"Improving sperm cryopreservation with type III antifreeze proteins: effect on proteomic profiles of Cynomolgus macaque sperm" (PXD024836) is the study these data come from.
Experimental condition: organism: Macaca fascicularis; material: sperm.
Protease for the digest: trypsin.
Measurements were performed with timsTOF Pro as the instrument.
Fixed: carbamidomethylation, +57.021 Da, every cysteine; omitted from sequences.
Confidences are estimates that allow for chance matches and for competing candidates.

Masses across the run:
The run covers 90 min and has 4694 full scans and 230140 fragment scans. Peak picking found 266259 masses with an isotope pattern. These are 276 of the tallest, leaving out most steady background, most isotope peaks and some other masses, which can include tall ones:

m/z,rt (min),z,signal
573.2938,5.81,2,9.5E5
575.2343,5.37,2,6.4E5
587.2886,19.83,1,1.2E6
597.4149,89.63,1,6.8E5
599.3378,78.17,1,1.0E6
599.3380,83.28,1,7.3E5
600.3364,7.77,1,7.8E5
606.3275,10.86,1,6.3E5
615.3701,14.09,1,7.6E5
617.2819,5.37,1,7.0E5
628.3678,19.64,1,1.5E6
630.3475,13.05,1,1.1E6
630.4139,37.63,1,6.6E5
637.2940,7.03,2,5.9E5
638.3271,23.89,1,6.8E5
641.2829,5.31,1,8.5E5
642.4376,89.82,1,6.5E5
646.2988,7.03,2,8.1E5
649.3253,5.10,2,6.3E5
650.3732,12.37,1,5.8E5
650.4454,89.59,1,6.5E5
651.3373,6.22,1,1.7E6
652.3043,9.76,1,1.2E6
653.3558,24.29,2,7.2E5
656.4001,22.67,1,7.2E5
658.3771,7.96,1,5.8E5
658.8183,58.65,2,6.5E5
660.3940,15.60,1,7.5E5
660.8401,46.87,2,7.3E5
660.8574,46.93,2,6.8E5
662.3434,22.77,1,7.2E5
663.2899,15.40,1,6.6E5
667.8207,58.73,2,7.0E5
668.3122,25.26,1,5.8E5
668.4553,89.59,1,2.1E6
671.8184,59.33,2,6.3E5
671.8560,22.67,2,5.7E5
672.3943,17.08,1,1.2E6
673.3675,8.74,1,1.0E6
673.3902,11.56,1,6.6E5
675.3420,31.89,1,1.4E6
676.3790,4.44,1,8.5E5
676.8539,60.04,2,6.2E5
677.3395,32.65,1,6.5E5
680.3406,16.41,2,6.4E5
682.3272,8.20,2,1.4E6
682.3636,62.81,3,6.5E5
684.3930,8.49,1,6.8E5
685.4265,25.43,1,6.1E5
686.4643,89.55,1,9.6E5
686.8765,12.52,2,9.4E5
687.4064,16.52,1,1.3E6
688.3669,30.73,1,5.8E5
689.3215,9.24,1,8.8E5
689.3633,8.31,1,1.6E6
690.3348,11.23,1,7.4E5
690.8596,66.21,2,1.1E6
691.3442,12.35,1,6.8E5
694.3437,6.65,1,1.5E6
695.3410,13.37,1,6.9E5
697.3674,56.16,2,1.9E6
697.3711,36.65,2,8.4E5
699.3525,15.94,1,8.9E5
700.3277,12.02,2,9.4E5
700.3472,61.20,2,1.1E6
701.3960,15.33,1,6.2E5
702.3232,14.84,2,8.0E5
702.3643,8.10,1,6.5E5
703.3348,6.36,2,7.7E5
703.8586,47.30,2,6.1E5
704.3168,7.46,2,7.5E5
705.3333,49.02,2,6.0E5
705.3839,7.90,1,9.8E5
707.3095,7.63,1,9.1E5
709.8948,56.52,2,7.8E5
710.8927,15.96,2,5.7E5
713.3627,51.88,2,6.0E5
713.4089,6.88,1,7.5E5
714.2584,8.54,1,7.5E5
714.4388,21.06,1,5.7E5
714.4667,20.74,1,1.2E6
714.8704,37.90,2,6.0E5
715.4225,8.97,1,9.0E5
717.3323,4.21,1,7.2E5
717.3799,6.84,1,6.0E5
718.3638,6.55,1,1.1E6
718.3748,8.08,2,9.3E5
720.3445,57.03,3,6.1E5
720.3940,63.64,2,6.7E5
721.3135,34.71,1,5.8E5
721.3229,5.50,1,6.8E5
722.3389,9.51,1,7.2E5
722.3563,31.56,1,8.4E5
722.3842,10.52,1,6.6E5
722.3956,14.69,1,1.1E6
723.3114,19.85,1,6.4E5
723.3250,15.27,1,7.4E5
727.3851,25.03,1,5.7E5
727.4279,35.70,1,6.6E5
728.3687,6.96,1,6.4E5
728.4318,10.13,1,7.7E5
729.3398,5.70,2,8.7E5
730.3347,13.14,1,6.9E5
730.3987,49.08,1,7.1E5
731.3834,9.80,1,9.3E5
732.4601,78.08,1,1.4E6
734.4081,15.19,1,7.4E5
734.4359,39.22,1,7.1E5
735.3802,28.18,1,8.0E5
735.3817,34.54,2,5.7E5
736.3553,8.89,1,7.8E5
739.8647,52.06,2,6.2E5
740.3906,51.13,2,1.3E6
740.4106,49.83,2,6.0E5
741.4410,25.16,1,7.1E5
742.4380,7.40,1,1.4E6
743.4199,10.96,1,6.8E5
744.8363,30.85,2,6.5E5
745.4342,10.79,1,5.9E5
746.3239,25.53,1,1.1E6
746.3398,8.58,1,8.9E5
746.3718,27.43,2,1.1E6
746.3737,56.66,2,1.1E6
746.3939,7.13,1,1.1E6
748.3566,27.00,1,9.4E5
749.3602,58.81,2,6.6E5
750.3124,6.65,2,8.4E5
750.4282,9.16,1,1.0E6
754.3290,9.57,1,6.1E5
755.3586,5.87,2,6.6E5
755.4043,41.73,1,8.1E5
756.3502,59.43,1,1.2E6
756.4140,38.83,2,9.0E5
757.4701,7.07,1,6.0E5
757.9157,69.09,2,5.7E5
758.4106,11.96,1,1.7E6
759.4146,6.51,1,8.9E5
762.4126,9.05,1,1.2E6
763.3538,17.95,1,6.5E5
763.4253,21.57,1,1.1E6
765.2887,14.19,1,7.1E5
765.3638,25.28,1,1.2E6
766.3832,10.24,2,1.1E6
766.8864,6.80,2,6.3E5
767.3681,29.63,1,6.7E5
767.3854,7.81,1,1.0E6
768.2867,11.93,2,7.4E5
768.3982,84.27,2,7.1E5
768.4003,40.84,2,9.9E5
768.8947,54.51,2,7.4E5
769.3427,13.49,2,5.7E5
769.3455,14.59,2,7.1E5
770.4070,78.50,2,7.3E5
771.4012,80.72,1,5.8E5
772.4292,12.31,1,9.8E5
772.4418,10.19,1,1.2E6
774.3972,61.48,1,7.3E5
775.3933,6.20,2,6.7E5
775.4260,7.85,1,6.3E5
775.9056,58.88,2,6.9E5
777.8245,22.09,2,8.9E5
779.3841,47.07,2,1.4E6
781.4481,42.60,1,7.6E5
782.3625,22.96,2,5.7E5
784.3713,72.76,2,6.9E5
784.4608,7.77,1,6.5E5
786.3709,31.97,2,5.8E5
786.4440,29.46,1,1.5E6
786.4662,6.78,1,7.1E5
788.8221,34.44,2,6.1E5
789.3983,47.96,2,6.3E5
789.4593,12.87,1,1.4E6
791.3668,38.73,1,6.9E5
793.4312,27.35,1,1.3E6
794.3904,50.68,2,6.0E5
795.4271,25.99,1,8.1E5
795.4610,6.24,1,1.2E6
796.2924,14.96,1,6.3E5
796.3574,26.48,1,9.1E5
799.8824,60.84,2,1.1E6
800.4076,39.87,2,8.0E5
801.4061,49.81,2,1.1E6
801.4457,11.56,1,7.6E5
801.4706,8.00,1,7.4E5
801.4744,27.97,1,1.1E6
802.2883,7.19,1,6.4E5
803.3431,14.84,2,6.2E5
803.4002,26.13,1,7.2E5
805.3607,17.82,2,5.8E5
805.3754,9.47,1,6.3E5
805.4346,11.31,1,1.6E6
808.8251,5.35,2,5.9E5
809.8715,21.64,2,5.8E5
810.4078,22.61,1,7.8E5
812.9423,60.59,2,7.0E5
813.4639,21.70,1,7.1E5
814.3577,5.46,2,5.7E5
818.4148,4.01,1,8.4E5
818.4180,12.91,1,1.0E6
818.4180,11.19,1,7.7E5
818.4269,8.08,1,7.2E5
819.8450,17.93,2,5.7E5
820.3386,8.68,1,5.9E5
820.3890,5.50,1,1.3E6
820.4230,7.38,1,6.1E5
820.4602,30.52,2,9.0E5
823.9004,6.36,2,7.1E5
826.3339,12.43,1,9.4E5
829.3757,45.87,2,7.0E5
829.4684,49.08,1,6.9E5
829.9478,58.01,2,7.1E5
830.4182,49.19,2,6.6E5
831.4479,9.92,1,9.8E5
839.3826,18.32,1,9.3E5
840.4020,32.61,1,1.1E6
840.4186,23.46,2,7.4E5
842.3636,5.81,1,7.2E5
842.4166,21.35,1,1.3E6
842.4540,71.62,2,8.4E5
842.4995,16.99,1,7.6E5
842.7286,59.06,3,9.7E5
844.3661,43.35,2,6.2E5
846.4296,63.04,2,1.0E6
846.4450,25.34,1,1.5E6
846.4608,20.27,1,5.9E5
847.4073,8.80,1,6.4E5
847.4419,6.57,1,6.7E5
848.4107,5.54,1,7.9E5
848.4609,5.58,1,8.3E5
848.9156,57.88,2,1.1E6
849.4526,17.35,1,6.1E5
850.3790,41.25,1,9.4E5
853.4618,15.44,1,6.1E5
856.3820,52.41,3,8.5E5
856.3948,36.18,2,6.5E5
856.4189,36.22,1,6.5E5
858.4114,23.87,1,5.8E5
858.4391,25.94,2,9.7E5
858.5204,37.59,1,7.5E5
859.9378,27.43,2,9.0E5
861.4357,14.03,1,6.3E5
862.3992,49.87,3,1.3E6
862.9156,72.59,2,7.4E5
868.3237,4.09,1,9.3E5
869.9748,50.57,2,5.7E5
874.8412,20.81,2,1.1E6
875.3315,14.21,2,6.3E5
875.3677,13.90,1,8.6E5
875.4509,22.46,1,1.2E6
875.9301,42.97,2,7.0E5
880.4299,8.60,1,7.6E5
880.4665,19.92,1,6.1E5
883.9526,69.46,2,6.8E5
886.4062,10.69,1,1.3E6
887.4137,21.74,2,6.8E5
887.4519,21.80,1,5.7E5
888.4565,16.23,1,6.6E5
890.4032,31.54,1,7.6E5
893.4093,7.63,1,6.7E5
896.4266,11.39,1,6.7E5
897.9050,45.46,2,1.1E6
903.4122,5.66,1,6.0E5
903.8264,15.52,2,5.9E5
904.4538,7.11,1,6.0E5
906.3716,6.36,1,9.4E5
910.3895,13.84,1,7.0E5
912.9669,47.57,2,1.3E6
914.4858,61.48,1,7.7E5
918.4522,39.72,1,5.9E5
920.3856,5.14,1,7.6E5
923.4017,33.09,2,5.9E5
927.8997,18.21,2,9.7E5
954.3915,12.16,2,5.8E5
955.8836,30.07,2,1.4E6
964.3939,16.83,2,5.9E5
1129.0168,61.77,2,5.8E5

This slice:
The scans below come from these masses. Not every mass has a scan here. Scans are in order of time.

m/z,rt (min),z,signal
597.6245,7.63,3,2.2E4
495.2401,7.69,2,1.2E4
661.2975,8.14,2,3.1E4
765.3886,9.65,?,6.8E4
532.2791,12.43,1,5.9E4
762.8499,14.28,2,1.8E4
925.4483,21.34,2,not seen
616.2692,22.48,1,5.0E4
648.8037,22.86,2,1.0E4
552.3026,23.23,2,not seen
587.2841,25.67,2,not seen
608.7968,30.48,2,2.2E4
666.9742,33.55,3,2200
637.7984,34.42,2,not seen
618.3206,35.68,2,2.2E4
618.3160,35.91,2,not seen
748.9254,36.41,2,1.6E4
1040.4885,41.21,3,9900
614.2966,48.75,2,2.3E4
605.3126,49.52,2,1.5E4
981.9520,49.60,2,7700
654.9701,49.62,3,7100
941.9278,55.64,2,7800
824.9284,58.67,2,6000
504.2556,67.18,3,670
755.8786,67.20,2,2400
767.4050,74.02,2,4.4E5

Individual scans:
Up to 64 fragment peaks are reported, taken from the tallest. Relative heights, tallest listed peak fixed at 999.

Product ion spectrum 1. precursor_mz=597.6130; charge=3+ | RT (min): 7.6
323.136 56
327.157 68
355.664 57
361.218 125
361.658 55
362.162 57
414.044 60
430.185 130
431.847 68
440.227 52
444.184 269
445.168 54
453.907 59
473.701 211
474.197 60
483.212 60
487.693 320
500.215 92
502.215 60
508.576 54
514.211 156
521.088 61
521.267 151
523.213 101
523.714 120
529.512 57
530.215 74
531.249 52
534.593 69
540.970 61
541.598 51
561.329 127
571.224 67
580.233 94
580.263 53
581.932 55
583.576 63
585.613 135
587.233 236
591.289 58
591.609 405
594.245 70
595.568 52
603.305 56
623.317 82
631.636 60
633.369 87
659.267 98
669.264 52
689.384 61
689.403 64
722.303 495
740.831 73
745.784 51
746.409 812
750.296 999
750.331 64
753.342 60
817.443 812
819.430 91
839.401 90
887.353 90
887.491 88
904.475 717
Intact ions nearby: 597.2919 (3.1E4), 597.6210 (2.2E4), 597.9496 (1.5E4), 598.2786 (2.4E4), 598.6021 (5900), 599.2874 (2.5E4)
Peaks accounted for:
| m/z | ion |
|---|---|
| 361.218 | y3 |
| 444.184 | b7 2+ |
| 487.693 | b8 2+ |
| 514.211 | b9-H2O 2+ |
| 521.267 | y11 2+ |
| 523.213 | b9 2+ |
| 523.714 | b9 2+ 13C |
| 530.215 | b4 |
| 561.329 | y5 |
| 571.224 | b11-H2O 2+ |
| 580.233 | b11 2+ |
| 587.233 | b5 |
| 591.609 | prec-H2O 3+ |
| 659.267 | b13 2+ |
| 689.384 | y7 |
| 722.303 | a6 |
| 746.409 | y8 |
| 750.296 | b6 |
| 753.342 | y15 2+ |
| 817.443 | y9 |
| 887.353 | b7 |
| 904.475 | y10 |
Call: ERDEGYHSAGGASLSVR
P(correct): 99%
Alternative assignments: nothing close

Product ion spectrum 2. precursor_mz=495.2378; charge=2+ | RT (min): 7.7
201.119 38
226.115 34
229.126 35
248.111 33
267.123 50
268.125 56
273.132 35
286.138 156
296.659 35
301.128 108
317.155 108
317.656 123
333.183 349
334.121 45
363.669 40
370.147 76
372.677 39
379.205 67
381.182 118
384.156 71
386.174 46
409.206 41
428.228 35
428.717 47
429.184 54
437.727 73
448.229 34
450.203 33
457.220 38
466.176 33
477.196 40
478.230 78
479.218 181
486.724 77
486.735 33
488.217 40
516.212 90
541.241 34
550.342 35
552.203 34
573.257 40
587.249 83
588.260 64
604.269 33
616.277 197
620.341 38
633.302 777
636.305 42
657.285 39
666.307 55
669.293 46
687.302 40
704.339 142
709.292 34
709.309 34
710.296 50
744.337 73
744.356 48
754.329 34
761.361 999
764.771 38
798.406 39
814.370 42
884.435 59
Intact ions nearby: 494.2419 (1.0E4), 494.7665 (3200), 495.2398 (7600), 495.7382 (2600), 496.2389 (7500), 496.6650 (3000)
Peaks accounted for:
| m/z | ion |
|---|---|
| 201.119 | a2 |
| 229.126 | y2-NH3 |
| 268.125 | b3-H2O |
| 273.132 | int. HY-CO |
| 286.138 | b3 |
| 301.128 | int. HY |
| 317.155 | y5 2+ |
| 333.183 | y3 |
| 372.677 | y7-NH3 2+ |
| 379.205 | int. LGAH |
| 381.182 | y7 2+ |
| 428.717 | y8-H2O 2+ |
| 429.184 | int. GAHY |
| 437.727 | y8 2+ |
| 478.230 | y4-H2O |
| 479.218 | y4-NH3 |
| 486.735 | prec-NH3 2+ |
| 616.277 | y5-NH3 |
| 633.302 | y5 |
| 657.285 | b6 |
| 687.302 | y6-NH3 |
| 704.339 | y6 |
| 744.337 | b7 |
| 761.361 | y7 |
Call: DLGAHYSAR
P(correct): 99%
Alternative assignments: nothing close

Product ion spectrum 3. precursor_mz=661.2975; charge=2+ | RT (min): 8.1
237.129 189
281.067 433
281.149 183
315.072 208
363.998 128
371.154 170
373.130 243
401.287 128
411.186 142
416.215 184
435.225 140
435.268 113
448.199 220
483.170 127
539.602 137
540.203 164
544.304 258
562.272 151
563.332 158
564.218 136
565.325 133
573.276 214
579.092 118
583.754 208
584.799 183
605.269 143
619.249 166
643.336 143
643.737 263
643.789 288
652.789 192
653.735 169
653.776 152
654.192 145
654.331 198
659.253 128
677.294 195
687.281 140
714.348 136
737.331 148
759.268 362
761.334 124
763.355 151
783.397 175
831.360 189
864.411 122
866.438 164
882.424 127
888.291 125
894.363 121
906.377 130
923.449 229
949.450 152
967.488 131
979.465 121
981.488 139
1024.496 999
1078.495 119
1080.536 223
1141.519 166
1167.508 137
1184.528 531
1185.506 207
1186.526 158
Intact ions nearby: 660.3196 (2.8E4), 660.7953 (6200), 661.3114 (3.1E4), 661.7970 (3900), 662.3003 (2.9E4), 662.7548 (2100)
Peaks accounted for:
| m/z | ion |
|---|---|
| 435.268 | y3 |
| 563.332 | y4 |
| 583.754 | y10-H2O 2+ |
| 652.789 | prec-NH3 2+ |
| 759.268 | b7 |
| 866.438 | y7 |
| 949.450 | y8-H2O |
| 967.488 | y8 |
| 1024.496 | y9 |
| 1167.508 | y10-NH3 |
| 1184.528 | y10 |
Call: HCGTTSDQFLR
P(correct): 99%
Alternative assignments: nothing close

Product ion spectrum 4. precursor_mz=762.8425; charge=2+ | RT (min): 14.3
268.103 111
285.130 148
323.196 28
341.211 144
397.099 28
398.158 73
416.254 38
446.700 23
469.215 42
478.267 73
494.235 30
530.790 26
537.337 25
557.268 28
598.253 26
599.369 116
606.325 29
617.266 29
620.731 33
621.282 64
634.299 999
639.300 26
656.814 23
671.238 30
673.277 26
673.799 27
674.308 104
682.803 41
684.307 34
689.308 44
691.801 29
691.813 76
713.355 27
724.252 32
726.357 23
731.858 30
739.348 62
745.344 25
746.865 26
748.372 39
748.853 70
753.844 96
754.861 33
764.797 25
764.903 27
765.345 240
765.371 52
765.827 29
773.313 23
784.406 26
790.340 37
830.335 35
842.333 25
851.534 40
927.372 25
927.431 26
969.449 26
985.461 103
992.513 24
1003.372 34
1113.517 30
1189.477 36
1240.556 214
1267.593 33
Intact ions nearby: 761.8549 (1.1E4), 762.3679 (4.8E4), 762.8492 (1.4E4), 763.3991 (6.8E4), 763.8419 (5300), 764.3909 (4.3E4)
Peaks accounted for:
| m/z | ion |
|---|---|
| 285.130 | b2 |
| 469.215 | b4 |
| 598.253 | b5 |
| 684.307 | y6 |
| 689.308 | y13 2+ |
| 753.844 | prec-H2O 2+ |
| 927.431 | y9 |
| 1240.556 | y12 |
Call: FHPSEGVSDTSFSK
P(correct): 75%
Alternative assignments: nothing close

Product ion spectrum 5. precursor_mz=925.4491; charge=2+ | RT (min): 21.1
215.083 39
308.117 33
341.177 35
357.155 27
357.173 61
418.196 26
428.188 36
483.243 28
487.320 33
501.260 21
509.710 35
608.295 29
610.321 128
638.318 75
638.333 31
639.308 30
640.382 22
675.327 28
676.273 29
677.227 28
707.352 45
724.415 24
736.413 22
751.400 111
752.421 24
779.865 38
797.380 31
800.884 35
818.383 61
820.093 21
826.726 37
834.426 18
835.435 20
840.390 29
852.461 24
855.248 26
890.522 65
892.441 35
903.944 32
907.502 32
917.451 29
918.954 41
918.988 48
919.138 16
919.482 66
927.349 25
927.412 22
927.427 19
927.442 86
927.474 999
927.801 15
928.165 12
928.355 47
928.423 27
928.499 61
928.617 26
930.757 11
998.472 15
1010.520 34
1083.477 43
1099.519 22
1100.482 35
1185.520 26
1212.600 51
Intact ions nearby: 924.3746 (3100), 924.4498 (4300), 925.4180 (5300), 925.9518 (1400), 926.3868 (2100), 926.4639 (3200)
Peaks accounted for:
| m/z | ion |
|---|---|
| 501.260 | b5 |
| 638.333 | b6 |
| 675.327 | y12 2+ |
| 751.400 | b7 |
| 779.865 | b15-NH3 2+ |
| 818.383 | y15 2+ |
| 835.435 | b8-NH3 |
| 840.390 | y7 |
| 852.461 | b8 |
| 927.427 | y8 |
| 998.472 | y9 |
| 1010.520 | b10 |
| 1099.519 | y10 |
| 1212.600 | y11 |
Call: TISQAHITASMTMTTQK
P(correct): 90%
Alternative assignments: nothing close

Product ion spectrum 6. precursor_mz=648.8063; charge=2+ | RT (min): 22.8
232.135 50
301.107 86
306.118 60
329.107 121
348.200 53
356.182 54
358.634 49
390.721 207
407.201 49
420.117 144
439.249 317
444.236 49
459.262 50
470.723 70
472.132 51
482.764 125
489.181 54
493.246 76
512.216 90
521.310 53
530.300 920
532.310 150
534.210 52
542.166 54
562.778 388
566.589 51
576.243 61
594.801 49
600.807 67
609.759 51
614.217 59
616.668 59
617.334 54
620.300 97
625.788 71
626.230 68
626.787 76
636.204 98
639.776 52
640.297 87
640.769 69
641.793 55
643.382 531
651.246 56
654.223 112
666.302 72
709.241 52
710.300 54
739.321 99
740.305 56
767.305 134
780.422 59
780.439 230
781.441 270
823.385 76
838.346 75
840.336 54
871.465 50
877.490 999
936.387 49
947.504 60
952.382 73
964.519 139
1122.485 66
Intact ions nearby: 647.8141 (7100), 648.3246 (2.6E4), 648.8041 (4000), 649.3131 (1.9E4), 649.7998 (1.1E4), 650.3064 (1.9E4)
Peaks accounted for:
| m/z | ion |
|---|---|
| 232.135 | y2 |
| 348.200 | int. PHI |
| 390.721 | y7 2+ |
| 420.117 | b4 |
| 439.249 | y8 2+ |
| 459.262 | y4 |
| 482.764 | y9 2+ |
| 530.300 | y5 |
| 562.778 | y10 2+ |
| 626.230 | a6 |
| 643.382 | y6 |
| 654.223 | b6 |
| 767.305 | b7 |
| 780.439 | y7 |
| 838.346 | b8 |
| 877.490 | y8 |
| 952.382 | b9 |
| 964.519 | y9 |
| 1122.485 | b11 |
Call: GDCSPHIANIGR
P(correct): 99%
Alternative assignments: nothing close

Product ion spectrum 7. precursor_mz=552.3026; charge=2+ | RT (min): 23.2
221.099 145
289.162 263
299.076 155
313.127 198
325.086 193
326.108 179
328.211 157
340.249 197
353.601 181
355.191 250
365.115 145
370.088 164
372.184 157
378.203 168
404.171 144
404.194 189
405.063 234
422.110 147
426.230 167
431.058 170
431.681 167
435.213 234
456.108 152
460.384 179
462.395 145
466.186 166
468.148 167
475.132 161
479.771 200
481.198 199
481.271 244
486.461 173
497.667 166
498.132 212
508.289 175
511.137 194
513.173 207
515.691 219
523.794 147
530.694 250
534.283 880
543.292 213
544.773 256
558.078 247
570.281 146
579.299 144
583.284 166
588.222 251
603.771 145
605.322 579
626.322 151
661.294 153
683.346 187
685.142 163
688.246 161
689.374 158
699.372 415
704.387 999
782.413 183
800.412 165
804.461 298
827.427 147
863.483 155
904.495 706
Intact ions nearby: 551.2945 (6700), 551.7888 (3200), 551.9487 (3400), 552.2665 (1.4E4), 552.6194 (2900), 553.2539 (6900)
Peaks accounted for:
| m/z | ion |
|---|---|
| 378.203 | y4 |
| 435.213 | y5 |
| 479.771 | y11-NH3 2+ |
| 481.271 | b5-H2O |
| 534.283 | y6 |
| 543.292 | prec-H2O 2+ |
| 605.322 | y7 |
| 704.387 | y8 |
| 904.495 | y10 |
Call: QATVVAVGSGSK
P(correct): 99%
Alternative assignments: nothing close

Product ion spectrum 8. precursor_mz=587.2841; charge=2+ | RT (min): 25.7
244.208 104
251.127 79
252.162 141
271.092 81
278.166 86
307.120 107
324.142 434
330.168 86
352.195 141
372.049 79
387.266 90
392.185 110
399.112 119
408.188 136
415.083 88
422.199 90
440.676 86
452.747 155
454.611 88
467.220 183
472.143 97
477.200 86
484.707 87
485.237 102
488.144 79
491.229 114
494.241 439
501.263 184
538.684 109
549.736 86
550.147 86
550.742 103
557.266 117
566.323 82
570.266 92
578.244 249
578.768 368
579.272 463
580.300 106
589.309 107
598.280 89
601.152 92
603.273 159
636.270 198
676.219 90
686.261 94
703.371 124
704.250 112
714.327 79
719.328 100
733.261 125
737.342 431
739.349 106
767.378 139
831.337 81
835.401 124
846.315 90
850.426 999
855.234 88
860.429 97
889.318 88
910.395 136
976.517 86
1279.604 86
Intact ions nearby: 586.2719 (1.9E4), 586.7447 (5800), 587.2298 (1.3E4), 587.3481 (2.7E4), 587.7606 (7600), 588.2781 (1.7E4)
Peaks accounted for:
| m/z | ion |
|---|---|
| 324.142 | b2 |
| 352.195 | int. HLT |
| 408.188 | y3 |
| 467.220 | int. HLTD |
| 485.237 | y8-H2O 2+ |
| 494.241 | y8 2+ |
| 578.768 | prec-NH3 2+ |
| 579.272 | prec-NH3 2+ 13C |
| 719.328 | y6-H2O |
| 737.342 | y6 |
| 850.426 | y7 |
Call: WHLTDLCTK
P(correct): 99%
Alternative assignments: nothing close

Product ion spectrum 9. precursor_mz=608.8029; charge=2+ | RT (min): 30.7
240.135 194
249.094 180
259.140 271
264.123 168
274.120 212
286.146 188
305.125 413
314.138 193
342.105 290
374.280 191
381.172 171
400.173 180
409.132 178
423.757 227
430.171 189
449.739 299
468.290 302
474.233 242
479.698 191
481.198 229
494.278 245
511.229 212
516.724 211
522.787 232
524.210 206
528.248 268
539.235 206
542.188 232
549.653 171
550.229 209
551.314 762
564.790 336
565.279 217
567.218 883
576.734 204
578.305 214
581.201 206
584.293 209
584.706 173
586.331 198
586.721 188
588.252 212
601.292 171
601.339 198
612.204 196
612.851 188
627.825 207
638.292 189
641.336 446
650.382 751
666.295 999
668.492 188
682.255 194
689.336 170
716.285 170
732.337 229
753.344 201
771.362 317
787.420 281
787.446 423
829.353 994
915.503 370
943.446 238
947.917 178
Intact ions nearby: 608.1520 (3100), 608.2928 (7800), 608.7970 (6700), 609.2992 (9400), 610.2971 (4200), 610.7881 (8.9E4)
Peaks accounted for:
| m/z | ion |
|---|---|
| 274.120 | a2 |
| 430.171 | b3 |
| 449.739 | y7-NH3 2+ |
| 539.235 | a4 |
| 551.314 | y4 |
| 567.218 | b4 |
| 650.382 | y5 |
| 666.295 | b5 |
| 787.446 | y6 |
| 829.353 | b6 |
| 915.503 | y7 |
Call: DWQHVYLQK
P(correct): 98%
Alternative assignments: nothing close

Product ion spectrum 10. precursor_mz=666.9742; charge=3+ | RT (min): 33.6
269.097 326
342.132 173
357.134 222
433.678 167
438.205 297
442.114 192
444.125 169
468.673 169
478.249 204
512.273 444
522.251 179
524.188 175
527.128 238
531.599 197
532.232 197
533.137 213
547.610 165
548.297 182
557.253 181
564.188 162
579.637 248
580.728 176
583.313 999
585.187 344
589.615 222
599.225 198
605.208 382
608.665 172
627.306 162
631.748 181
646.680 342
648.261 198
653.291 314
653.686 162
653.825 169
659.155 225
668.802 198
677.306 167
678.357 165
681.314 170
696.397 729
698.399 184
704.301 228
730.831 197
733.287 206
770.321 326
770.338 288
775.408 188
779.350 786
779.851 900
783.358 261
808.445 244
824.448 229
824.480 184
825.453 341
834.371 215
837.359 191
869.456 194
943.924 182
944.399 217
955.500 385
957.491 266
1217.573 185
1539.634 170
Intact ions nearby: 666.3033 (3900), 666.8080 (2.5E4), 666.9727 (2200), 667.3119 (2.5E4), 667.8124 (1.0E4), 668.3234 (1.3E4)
Peaks accounted for:
| m/z | ion |
|---|---|
| 478.249 | y8 2+ |
| 512.273 | y4 |
| 522.251 | b5-NH3 |
| 583.313 | y5 |
| 696.397 | y6 |
| 730.831 | y12 2+ |
| 770.338 | y13-H2O 2+ |
| 779.350 | y13 2+ |
| 779.851 | y13 2+ 13C |
| 783.358 | b7 |
| 824.448 | y7 |
| 834.371 | y14-H2O 2+ |
| 955.500 | y8 |
Call: LAEQPEDCTMQLADHIK
P(correct): 99%
Alternative assignments: nothing close

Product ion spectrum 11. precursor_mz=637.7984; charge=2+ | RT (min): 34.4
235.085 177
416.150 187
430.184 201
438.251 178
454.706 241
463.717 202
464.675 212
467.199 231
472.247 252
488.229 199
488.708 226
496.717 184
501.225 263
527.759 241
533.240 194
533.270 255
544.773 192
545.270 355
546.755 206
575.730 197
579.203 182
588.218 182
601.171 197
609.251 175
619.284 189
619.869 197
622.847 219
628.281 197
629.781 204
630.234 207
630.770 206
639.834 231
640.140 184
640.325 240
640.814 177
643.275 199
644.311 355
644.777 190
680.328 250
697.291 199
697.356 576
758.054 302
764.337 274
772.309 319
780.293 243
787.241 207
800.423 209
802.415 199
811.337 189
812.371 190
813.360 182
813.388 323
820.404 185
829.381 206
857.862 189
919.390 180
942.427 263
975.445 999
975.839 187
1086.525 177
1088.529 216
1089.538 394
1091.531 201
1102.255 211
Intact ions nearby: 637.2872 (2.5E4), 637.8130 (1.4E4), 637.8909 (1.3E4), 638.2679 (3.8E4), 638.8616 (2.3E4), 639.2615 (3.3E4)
Peaks accounted for:
| m/z | ion |
|---|---|
| 430.184 | y4-NH3 |
| 488.229 | y8 2+ |
| 544.773 | y9 2+ |
| 680.328 | y6-NH3 |
| 697.291 | b6-H2O |
| 697.356 | y6 |
| 942.427 | b8 |
| 975.445 | y8 |
| 1088.529 | y9 |
Call: DAIYDHINEGK
P(correct): 65%
Alternative assignments: nothing close

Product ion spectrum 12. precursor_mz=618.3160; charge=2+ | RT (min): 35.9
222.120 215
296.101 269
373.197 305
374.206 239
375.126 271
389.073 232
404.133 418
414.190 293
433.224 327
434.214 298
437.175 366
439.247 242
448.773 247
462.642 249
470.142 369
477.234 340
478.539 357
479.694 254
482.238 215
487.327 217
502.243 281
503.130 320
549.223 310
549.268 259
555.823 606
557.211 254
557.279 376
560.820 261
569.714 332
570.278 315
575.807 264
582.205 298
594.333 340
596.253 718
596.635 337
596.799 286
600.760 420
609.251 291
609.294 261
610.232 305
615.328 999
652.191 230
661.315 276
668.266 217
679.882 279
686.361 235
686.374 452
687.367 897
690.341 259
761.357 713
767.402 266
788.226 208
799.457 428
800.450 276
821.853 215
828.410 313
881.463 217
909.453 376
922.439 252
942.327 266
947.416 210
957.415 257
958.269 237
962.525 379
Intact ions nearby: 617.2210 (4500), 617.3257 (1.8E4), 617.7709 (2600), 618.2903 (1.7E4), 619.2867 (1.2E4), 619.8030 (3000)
Peaks accounted for:
| m/z | ion |
|---|---|
| 502.243 | y4 |
| 615.328 | y5 |
| 686.374 | y6 |
| 799.457 | y7 |
| 962.525 | y8 |
Call: LCYIALEPEK
P(correct): 90%
Alternative assignments: nothing close

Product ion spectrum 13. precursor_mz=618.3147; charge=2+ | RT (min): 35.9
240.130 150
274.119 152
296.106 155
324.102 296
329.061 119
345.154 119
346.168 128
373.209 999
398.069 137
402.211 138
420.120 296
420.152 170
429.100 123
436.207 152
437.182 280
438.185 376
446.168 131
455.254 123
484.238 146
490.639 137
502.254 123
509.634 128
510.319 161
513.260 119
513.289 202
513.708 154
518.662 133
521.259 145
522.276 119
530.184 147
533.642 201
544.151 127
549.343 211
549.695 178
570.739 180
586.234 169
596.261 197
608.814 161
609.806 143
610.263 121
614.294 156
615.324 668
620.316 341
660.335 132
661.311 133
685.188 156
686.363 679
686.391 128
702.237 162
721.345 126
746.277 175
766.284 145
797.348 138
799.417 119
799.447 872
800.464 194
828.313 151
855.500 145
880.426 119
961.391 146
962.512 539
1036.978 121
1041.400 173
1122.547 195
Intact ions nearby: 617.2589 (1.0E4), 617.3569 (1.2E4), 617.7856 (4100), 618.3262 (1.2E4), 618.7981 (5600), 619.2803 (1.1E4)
Same precursor as scan 12 and at about the same time. The peaks in common include scan 12's y4, y5, y6, y7 and y8.
Peaks accounted for:
| m/z | ion |
|---|---|
| 274.119 | b2 |
| 373.209 | y3 |
| 437.182 | b3 |
| 484.238 | y4-H2O |
| 502.254 | y4 |
| 609.806 | prec-NH3 2+ |
| 615.324 | y5 |
| 686.363 | y6 |
| 799.447 | y7 |
| 962.512 | y8 |
| 1122.547 | y9 |
Call: LCYIALEPEK
P(correct): 99%
Alternative assignments: nothing close

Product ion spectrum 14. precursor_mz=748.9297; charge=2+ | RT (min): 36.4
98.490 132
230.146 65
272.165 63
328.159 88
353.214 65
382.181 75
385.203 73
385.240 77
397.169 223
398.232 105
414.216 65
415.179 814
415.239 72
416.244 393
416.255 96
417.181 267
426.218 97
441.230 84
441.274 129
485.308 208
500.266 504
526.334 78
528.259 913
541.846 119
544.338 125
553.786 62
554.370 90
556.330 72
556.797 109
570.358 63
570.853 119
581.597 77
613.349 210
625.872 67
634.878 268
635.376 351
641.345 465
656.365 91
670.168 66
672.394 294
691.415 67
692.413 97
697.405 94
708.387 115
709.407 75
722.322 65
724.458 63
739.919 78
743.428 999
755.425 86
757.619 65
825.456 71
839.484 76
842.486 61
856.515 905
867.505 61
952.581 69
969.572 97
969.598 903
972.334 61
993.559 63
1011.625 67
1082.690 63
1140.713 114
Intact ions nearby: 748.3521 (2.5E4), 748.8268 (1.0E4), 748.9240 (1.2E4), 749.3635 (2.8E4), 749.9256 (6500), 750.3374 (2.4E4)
Peaks accounted for:
| m/z | ion |
|---|---|
| 230.146 | y2-H2O |
| 397.169 | b4-H2O |
| 398.232 | y4-H2O |
| 415.179 | b4 |
| 416.255 | y4 |
| 441.274 | int. IAQK |
| 485.308 | y9 2+ |
| 500.266 | a5 |
| 526.334 | y5-H2O |
| 528.259 | b5 |
| 541.846 | y10 2+ |
| 544.338 | y5 |
| 570.358 | y11 2+ |
| 613.349 | a6 |
| 625.872 | y12-H2O 2+ |
| 634.878 | y12 2+ |
| 635.376 | y12 2+ 13C |
| 641.345 | b6 |
| 672.394 | y6 |
| 691.415 | y13 2+ |
| 739.919 | prec-H2O 2+ |
| 743.428 | y7 |
| 825.456 | b8 |
| 839.484 | y8-NH3 |
| 856.515 | y8 |
| 952.581 | y9-NH3 |
| 969.598 | y9 |
| 1082.690 | y10 |
Call: DLEGIIIAQKPATK
P(correct): 99%
Alternative assignments: nothing close

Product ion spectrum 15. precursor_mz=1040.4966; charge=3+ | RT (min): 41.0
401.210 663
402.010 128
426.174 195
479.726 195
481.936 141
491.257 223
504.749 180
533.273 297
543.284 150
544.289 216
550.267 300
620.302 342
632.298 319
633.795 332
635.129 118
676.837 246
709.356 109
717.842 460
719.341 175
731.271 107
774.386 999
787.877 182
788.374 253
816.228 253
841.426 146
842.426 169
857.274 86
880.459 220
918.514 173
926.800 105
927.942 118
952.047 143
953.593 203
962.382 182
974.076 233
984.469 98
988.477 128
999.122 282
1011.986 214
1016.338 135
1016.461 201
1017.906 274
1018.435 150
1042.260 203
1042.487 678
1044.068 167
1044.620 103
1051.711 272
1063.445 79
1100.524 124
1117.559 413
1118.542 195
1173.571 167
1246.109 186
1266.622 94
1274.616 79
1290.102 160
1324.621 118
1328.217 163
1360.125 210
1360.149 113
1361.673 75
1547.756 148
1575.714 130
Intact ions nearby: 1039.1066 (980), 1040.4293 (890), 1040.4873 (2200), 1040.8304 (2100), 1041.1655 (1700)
Peaks accounted for:
| m/z | ion |
|---|---|
| 401.210 | y3 |
| 426.174 | int. PCPA |
| 543.284 | y5 |
| 633.795 | b13 2+ |
| 717.842 | b15 2+ |
| 774.386 | b16 2+ |
| 841.426 | b9 |
| 1016.461 | y9 |
| 1324.621 | b26 2+ |
| 1360.149 | b27 2+ |
| 1547.756 | b16 |
Call: VPHPGGAPQPCPAPALPISQMQEESAAPER
P(correct): 90%
Alternative assignments: nothing close

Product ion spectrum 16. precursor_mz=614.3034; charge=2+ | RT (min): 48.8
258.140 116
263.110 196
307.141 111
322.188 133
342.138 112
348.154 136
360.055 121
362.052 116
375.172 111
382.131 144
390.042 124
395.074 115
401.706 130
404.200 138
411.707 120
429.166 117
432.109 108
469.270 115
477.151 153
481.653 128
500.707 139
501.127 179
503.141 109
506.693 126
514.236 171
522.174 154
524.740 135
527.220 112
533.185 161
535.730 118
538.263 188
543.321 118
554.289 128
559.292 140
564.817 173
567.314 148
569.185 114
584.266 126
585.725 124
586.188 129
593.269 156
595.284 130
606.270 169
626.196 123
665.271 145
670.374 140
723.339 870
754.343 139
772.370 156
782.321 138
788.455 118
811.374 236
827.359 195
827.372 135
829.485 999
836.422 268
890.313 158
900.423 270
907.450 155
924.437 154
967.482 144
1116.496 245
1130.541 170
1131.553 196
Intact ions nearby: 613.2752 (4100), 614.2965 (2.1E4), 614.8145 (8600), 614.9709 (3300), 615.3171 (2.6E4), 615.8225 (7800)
Peaks accounted for:
| m/z | ion |
|---|---|
| 348.154 | b3 |
| 811.374 | b7 |
| 967.482 | y8 |
| 1130.541 | y9 |
| 1131.553 | y9 13C |
Call: PYSPTQHLER
P(correct): 55%
Alternative assignments: nothing close

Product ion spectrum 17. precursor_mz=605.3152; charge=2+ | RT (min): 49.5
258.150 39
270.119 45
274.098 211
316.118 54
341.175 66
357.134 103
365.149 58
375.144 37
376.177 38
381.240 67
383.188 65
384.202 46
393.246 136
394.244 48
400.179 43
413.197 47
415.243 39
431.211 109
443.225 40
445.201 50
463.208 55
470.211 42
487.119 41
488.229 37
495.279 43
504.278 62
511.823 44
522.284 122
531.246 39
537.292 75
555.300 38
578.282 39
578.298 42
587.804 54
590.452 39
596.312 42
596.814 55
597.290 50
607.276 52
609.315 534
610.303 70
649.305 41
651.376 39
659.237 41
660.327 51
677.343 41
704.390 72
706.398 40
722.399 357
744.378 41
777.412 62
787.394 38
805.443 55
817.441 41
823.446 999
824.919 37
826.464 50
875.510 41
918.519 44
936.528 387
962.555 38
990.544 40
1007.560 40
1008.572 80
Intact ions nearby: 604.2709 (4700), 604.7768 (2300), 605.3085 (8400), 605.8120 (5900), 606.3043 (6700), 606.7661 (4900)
Peaks accounted for:
| m/z | ion |
|---|---|
| 274.098 | b3 |
| 393.246 | y3 |
| 431.211 | int. TLSE |
| 488.229 | b5 |
| 495.279 | y9-H2O 2+ |
| 504.278 | y4-H2O |
| 522.284 | y4 |
| 596.312 | prec-H2O 2+ |
| 596.814 | prec-H2O 2+ 13C |
| 609.315 | y5 |
| 704.390 | y6-H2O |
| 722.399 | y6 |
| 805.443 | y7-H2O |
| 823.446 | y7 |
| 918.519 | y8-H2O |
| 936.528 | y8 |
| 990.544 | y9-NH3 |
| 1007.560 | y9 |
Call: SDALTLSEFVK
P(correct): 99%
Alternative assignments: nothing close

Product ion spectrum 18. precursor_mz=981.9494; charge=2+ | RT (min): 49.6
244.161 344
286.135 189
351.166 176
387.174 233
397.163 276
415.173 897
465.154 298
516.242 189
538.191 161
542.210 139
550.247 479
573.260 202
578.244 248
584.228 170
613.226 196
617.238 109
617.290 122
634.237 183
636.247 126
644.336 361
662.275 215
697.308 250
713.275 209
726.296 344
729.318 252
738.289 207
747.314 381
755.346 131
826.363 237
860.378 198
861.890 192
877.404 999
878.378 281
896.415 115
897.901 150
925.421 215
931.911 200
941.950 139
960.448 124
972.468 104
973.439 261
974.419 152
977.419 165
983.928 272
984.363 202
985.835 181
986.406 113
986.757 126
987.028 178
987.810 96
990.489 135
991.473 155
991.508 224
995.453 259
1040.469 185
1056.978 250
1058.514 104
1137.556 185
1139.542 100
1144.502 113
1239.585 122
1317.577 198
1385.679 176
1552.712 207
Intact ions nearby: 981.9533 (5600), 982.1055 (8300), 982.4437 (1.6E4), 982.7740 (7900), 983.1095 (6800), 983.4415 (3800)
Peaks accounted for:
| m/z | ion |
|---|---|
| 286.135 | b3 |
| 550.247 | a5 |
| 578.244 | b5 |
| 826.363 | b7 |
| 860.378 | b14 2+ |
| 877.404 | y7 |
| 925.421 | y15 2+ |
| 972.468 | y8-H2O |
| 973.439 | b8 |
| 990.489 | y8 |
| 1137.556 | y9 |
| 1385.679 | y11 |
Call: IGDEYFTFITECKDPK
P(correct): 90%
Alternative assignments: nothing close

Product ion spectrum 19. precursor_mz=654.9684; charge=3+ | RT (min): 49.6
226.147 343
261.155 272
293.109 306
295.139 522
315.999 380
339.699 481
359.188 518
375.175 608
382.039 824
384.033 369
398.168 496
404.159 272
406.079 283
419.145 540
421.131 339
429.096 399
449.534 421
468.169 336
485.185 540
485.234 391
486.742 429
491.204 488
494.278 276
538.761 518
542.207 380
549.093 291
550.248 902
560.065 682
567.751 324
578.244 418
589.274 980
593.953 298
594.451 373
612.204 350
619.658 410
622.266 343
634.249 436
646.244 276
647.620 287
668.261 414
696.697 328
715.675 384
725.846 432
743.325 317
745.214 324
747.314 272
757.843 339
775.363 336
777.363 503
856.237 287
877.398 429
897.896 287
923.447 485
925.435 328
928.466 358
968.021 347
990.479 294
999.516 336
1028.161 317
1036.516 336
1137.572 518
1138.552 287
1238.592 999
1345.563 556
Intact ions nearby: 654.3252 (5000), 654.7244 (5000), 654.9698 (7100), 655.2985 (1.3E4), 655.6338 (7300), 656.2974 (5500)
Same neutral mass as scan 18, in a different charge state and at about the same time. The peaks in common include scan 18's b5, y7 and y8.
Peaks accounted for:
| m/z | ion |
|---|---|
| 359.188 | y3 |
| 486.742 | y8-H2O 2+ |
| 550.248 | a5 |
| 578.244 | b5 |
| 877.398 | y7 |
| 990.479 | y8 |
| 1238.592 | y10 |
Call: IGDEYFTFITECKDPK
P(correct): 90%
Alternative assignments: nothing close

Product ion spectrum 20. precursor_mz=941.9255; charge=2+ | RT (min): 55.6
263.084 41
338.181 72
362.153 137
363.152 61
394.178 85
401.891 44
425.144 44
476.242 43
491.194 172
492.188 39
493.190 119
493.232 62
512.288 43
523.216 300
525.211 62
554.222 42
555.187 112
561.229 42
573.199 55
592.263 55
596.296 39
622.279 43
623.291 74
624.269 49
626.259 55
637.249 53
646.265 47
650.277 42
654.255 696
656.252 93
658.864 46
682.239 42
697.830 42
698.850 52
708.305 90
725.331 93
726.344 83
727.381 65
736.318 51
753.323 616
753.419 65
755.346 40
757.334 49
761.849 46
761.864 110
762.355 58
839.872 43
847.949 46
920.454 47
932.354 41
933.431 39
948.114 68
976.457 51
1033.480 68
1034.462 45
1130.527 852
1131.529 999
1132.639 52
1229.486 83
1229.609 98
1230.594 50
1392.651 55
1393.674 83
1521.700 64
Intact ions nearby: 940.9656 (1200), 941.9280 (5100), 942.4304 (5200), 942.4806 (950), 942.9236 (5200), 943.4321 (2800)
Peaks accounted for:
| m/z | ion |
|---|---|
| 338.181 | int. SHL |
| 362.153 | b3 |
| 491.194 | b4 |
| 512.288 | y4 |
| 523.216 | int. VMEY |
| 626.259 | a5 |
| 654.255 | b5 |
| 725.331 | a6 |
| 753.323 | b6 |
| 976.457 | y8 |
| 1033.480 | y9 |
| 1130.527 | y10 |
| 1131.529 | y10 13C |
| 1392.651 | y12 |
| 1521.700 | y13 |
Call: MVMEYVPGGEMFSHLR
P(correct): 90%
Alternative assignments: nothing close

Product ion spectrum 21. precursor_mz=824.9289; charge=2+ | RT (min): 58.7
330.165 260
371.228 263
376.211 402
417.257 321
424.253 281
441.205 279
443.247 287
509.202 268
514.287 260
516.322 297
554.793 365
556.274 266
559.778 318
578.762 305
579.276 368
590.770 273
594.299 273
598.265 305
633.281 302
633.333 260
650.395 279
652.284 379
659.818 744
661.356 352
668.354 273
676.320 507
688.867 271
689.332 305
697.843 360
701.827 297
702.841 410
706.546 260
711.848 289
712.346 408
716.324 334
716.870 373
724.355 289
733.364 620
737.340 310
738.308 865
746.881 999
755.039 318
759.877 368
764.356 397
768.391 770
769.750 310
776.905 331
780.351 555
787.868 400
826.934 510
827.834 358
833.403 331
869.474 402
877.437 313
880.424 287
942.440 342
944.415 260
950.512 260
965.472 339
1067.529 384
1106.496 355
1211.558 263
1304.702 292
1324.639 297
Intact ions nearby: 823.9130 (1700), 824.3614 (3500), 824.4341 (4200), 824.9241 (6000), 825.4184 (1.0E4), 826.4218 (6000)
Peaks accounted for: none made
Call: no reliable match

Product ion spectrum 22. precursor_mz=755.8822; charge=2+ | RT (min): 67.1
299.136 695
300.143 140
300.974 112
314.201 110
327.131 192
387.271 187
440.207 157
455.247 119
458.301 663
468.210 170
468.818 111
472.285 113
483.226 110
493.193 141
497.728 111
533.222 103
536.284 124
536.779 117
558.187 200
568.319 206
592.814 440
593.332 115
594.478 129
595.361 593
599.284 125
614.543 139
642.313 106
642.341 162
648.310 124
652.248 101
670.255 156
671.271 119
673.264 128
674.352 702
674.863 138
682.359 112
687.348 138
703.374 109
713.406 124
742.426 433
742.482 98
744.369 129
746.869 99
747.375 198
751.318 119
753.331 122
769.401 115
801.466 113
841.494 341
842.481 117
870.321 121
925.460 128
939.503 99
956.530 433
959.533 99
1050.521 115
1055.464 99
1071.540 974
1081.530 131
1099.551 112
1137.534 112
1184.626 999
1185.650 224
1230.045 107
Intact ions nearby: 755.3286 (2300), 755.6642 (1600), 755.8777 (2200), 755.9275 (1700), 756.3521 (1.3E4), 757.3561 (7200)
Peaks accounted for:
| m/z | ion |
|---|---|
| 299.136 | a2 |
| 327.131 | b2 |
| 387.271 | y3 |
| 440.207 | b3 |
| 458.301 | y4 |
| 536.284 | y9 2+ |
| 592.814 | y10 2+ |
| 595.361 | y5 |
| 652.248 | b5-H2O |
| 670.255 | b5 |
| 674.352 | y11 2+ |
| 742.426 | y6 |
| 746.869 | prec-H2O 2+ |
| 747.375 | prec-NH3 2+ |
| 751.318 | b6-H2O |
| 841.494 | y7 |
| 939.503 | y8-NH3 |
| 956.530 | y8 |
| 1071.540 | y9 |
| 1184.626 | y10 |
Call: YYIDDVFHALVR
P(correct): 99%
Alternative assignments: nothing close

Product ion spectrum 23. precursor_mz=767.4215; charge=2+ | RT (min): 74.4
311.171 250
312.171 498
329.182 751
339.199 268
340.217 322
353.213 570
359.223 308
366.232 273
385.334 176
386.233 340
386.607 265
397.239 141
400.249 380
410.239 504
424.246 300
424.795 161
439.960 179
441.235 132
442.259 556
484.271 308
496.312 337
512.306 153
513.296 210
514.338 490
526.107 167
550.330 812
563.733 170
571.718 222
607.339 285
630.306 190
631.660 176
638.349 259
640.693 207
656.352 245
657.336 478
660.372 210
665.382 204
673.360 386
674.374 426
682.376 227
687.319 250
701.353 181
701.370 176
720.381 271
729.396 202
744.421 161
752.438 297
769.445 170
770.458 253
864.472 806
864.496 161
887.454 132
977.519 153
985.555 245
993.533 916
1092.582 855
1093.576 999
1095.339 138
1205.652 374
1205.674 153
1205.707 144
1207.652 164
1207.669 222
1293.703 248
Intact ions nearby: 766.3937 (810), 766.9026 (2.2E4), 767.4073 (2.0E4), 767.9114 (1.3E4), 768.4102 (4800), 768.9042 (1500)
Peaks accounted for:
| m/z | ion |
|---|---|
| 311.171 | b4-H2O |
| 329.182 | b4 |
| 442.259 | b5 |
| 638.349 | y12-NH3 2+ |
| 660.372 | y6-H2O |
| 673.360 | y13-H2O 2+ |
| 682.376 | y13 2+ |
| 769.445 | b8 |
| 864.472 | y8 |
| 993.533 | y9 |
| 1092.582 | y10 |
| 1093.576 | y10 13C |
| 1205.674 | y11 |
Call: GLASLVEVSELAAFK
P(correct): 90%
Alternative assignments: nothing close

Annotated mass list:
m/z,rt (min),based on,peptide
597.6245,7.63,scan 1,ERDEGYHSAGGASLSVR
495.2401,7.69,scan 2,DLGAHYSAR
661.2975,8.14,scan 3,HCGTTSDQFLR
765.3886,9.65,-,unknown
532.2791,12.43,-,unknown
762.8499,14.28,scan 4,FHPSEGVSDTSFSK (uncertain)
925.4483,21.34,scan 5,TISQAHITASMTMTTQK
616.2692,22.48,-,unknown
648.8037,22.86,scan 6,GDCSPHIANIGR
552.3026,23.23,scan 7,QATVVAVGSGSK
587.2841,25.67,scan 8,WHLTDLCTK
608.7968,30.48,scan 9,DWQHVYLQK
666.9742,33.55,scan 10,LAEQPEDCTMQLADHIK
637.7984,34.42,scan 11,DAIYDHINEGK (uncertain)
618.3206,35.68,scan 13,LCYIALEPEK
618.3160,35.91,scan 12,LCYIALEPEK
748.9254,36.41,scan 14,DLEGIIIAQKPATK
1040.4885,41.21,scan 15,VPHPGGAPQPCPAPALPISQMQEESAAPER
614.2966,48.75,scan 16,PYSPTQHLER (uncertain)
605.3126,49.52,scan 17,SDALTLSEFVK
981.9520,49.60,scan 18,IGDEYFTFITECKDPK
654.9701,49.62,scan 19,IGDEYFTFITECKDPK
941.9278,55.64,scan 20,MVMEYVPGGEMFSHLR
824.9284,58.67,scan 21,unknown
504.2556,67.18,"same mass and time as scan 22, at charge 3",YYIDDVFHALVR
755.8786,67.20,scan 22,YYIDDVFHALVR
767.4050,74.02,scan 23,GLASLVEVSELAAFK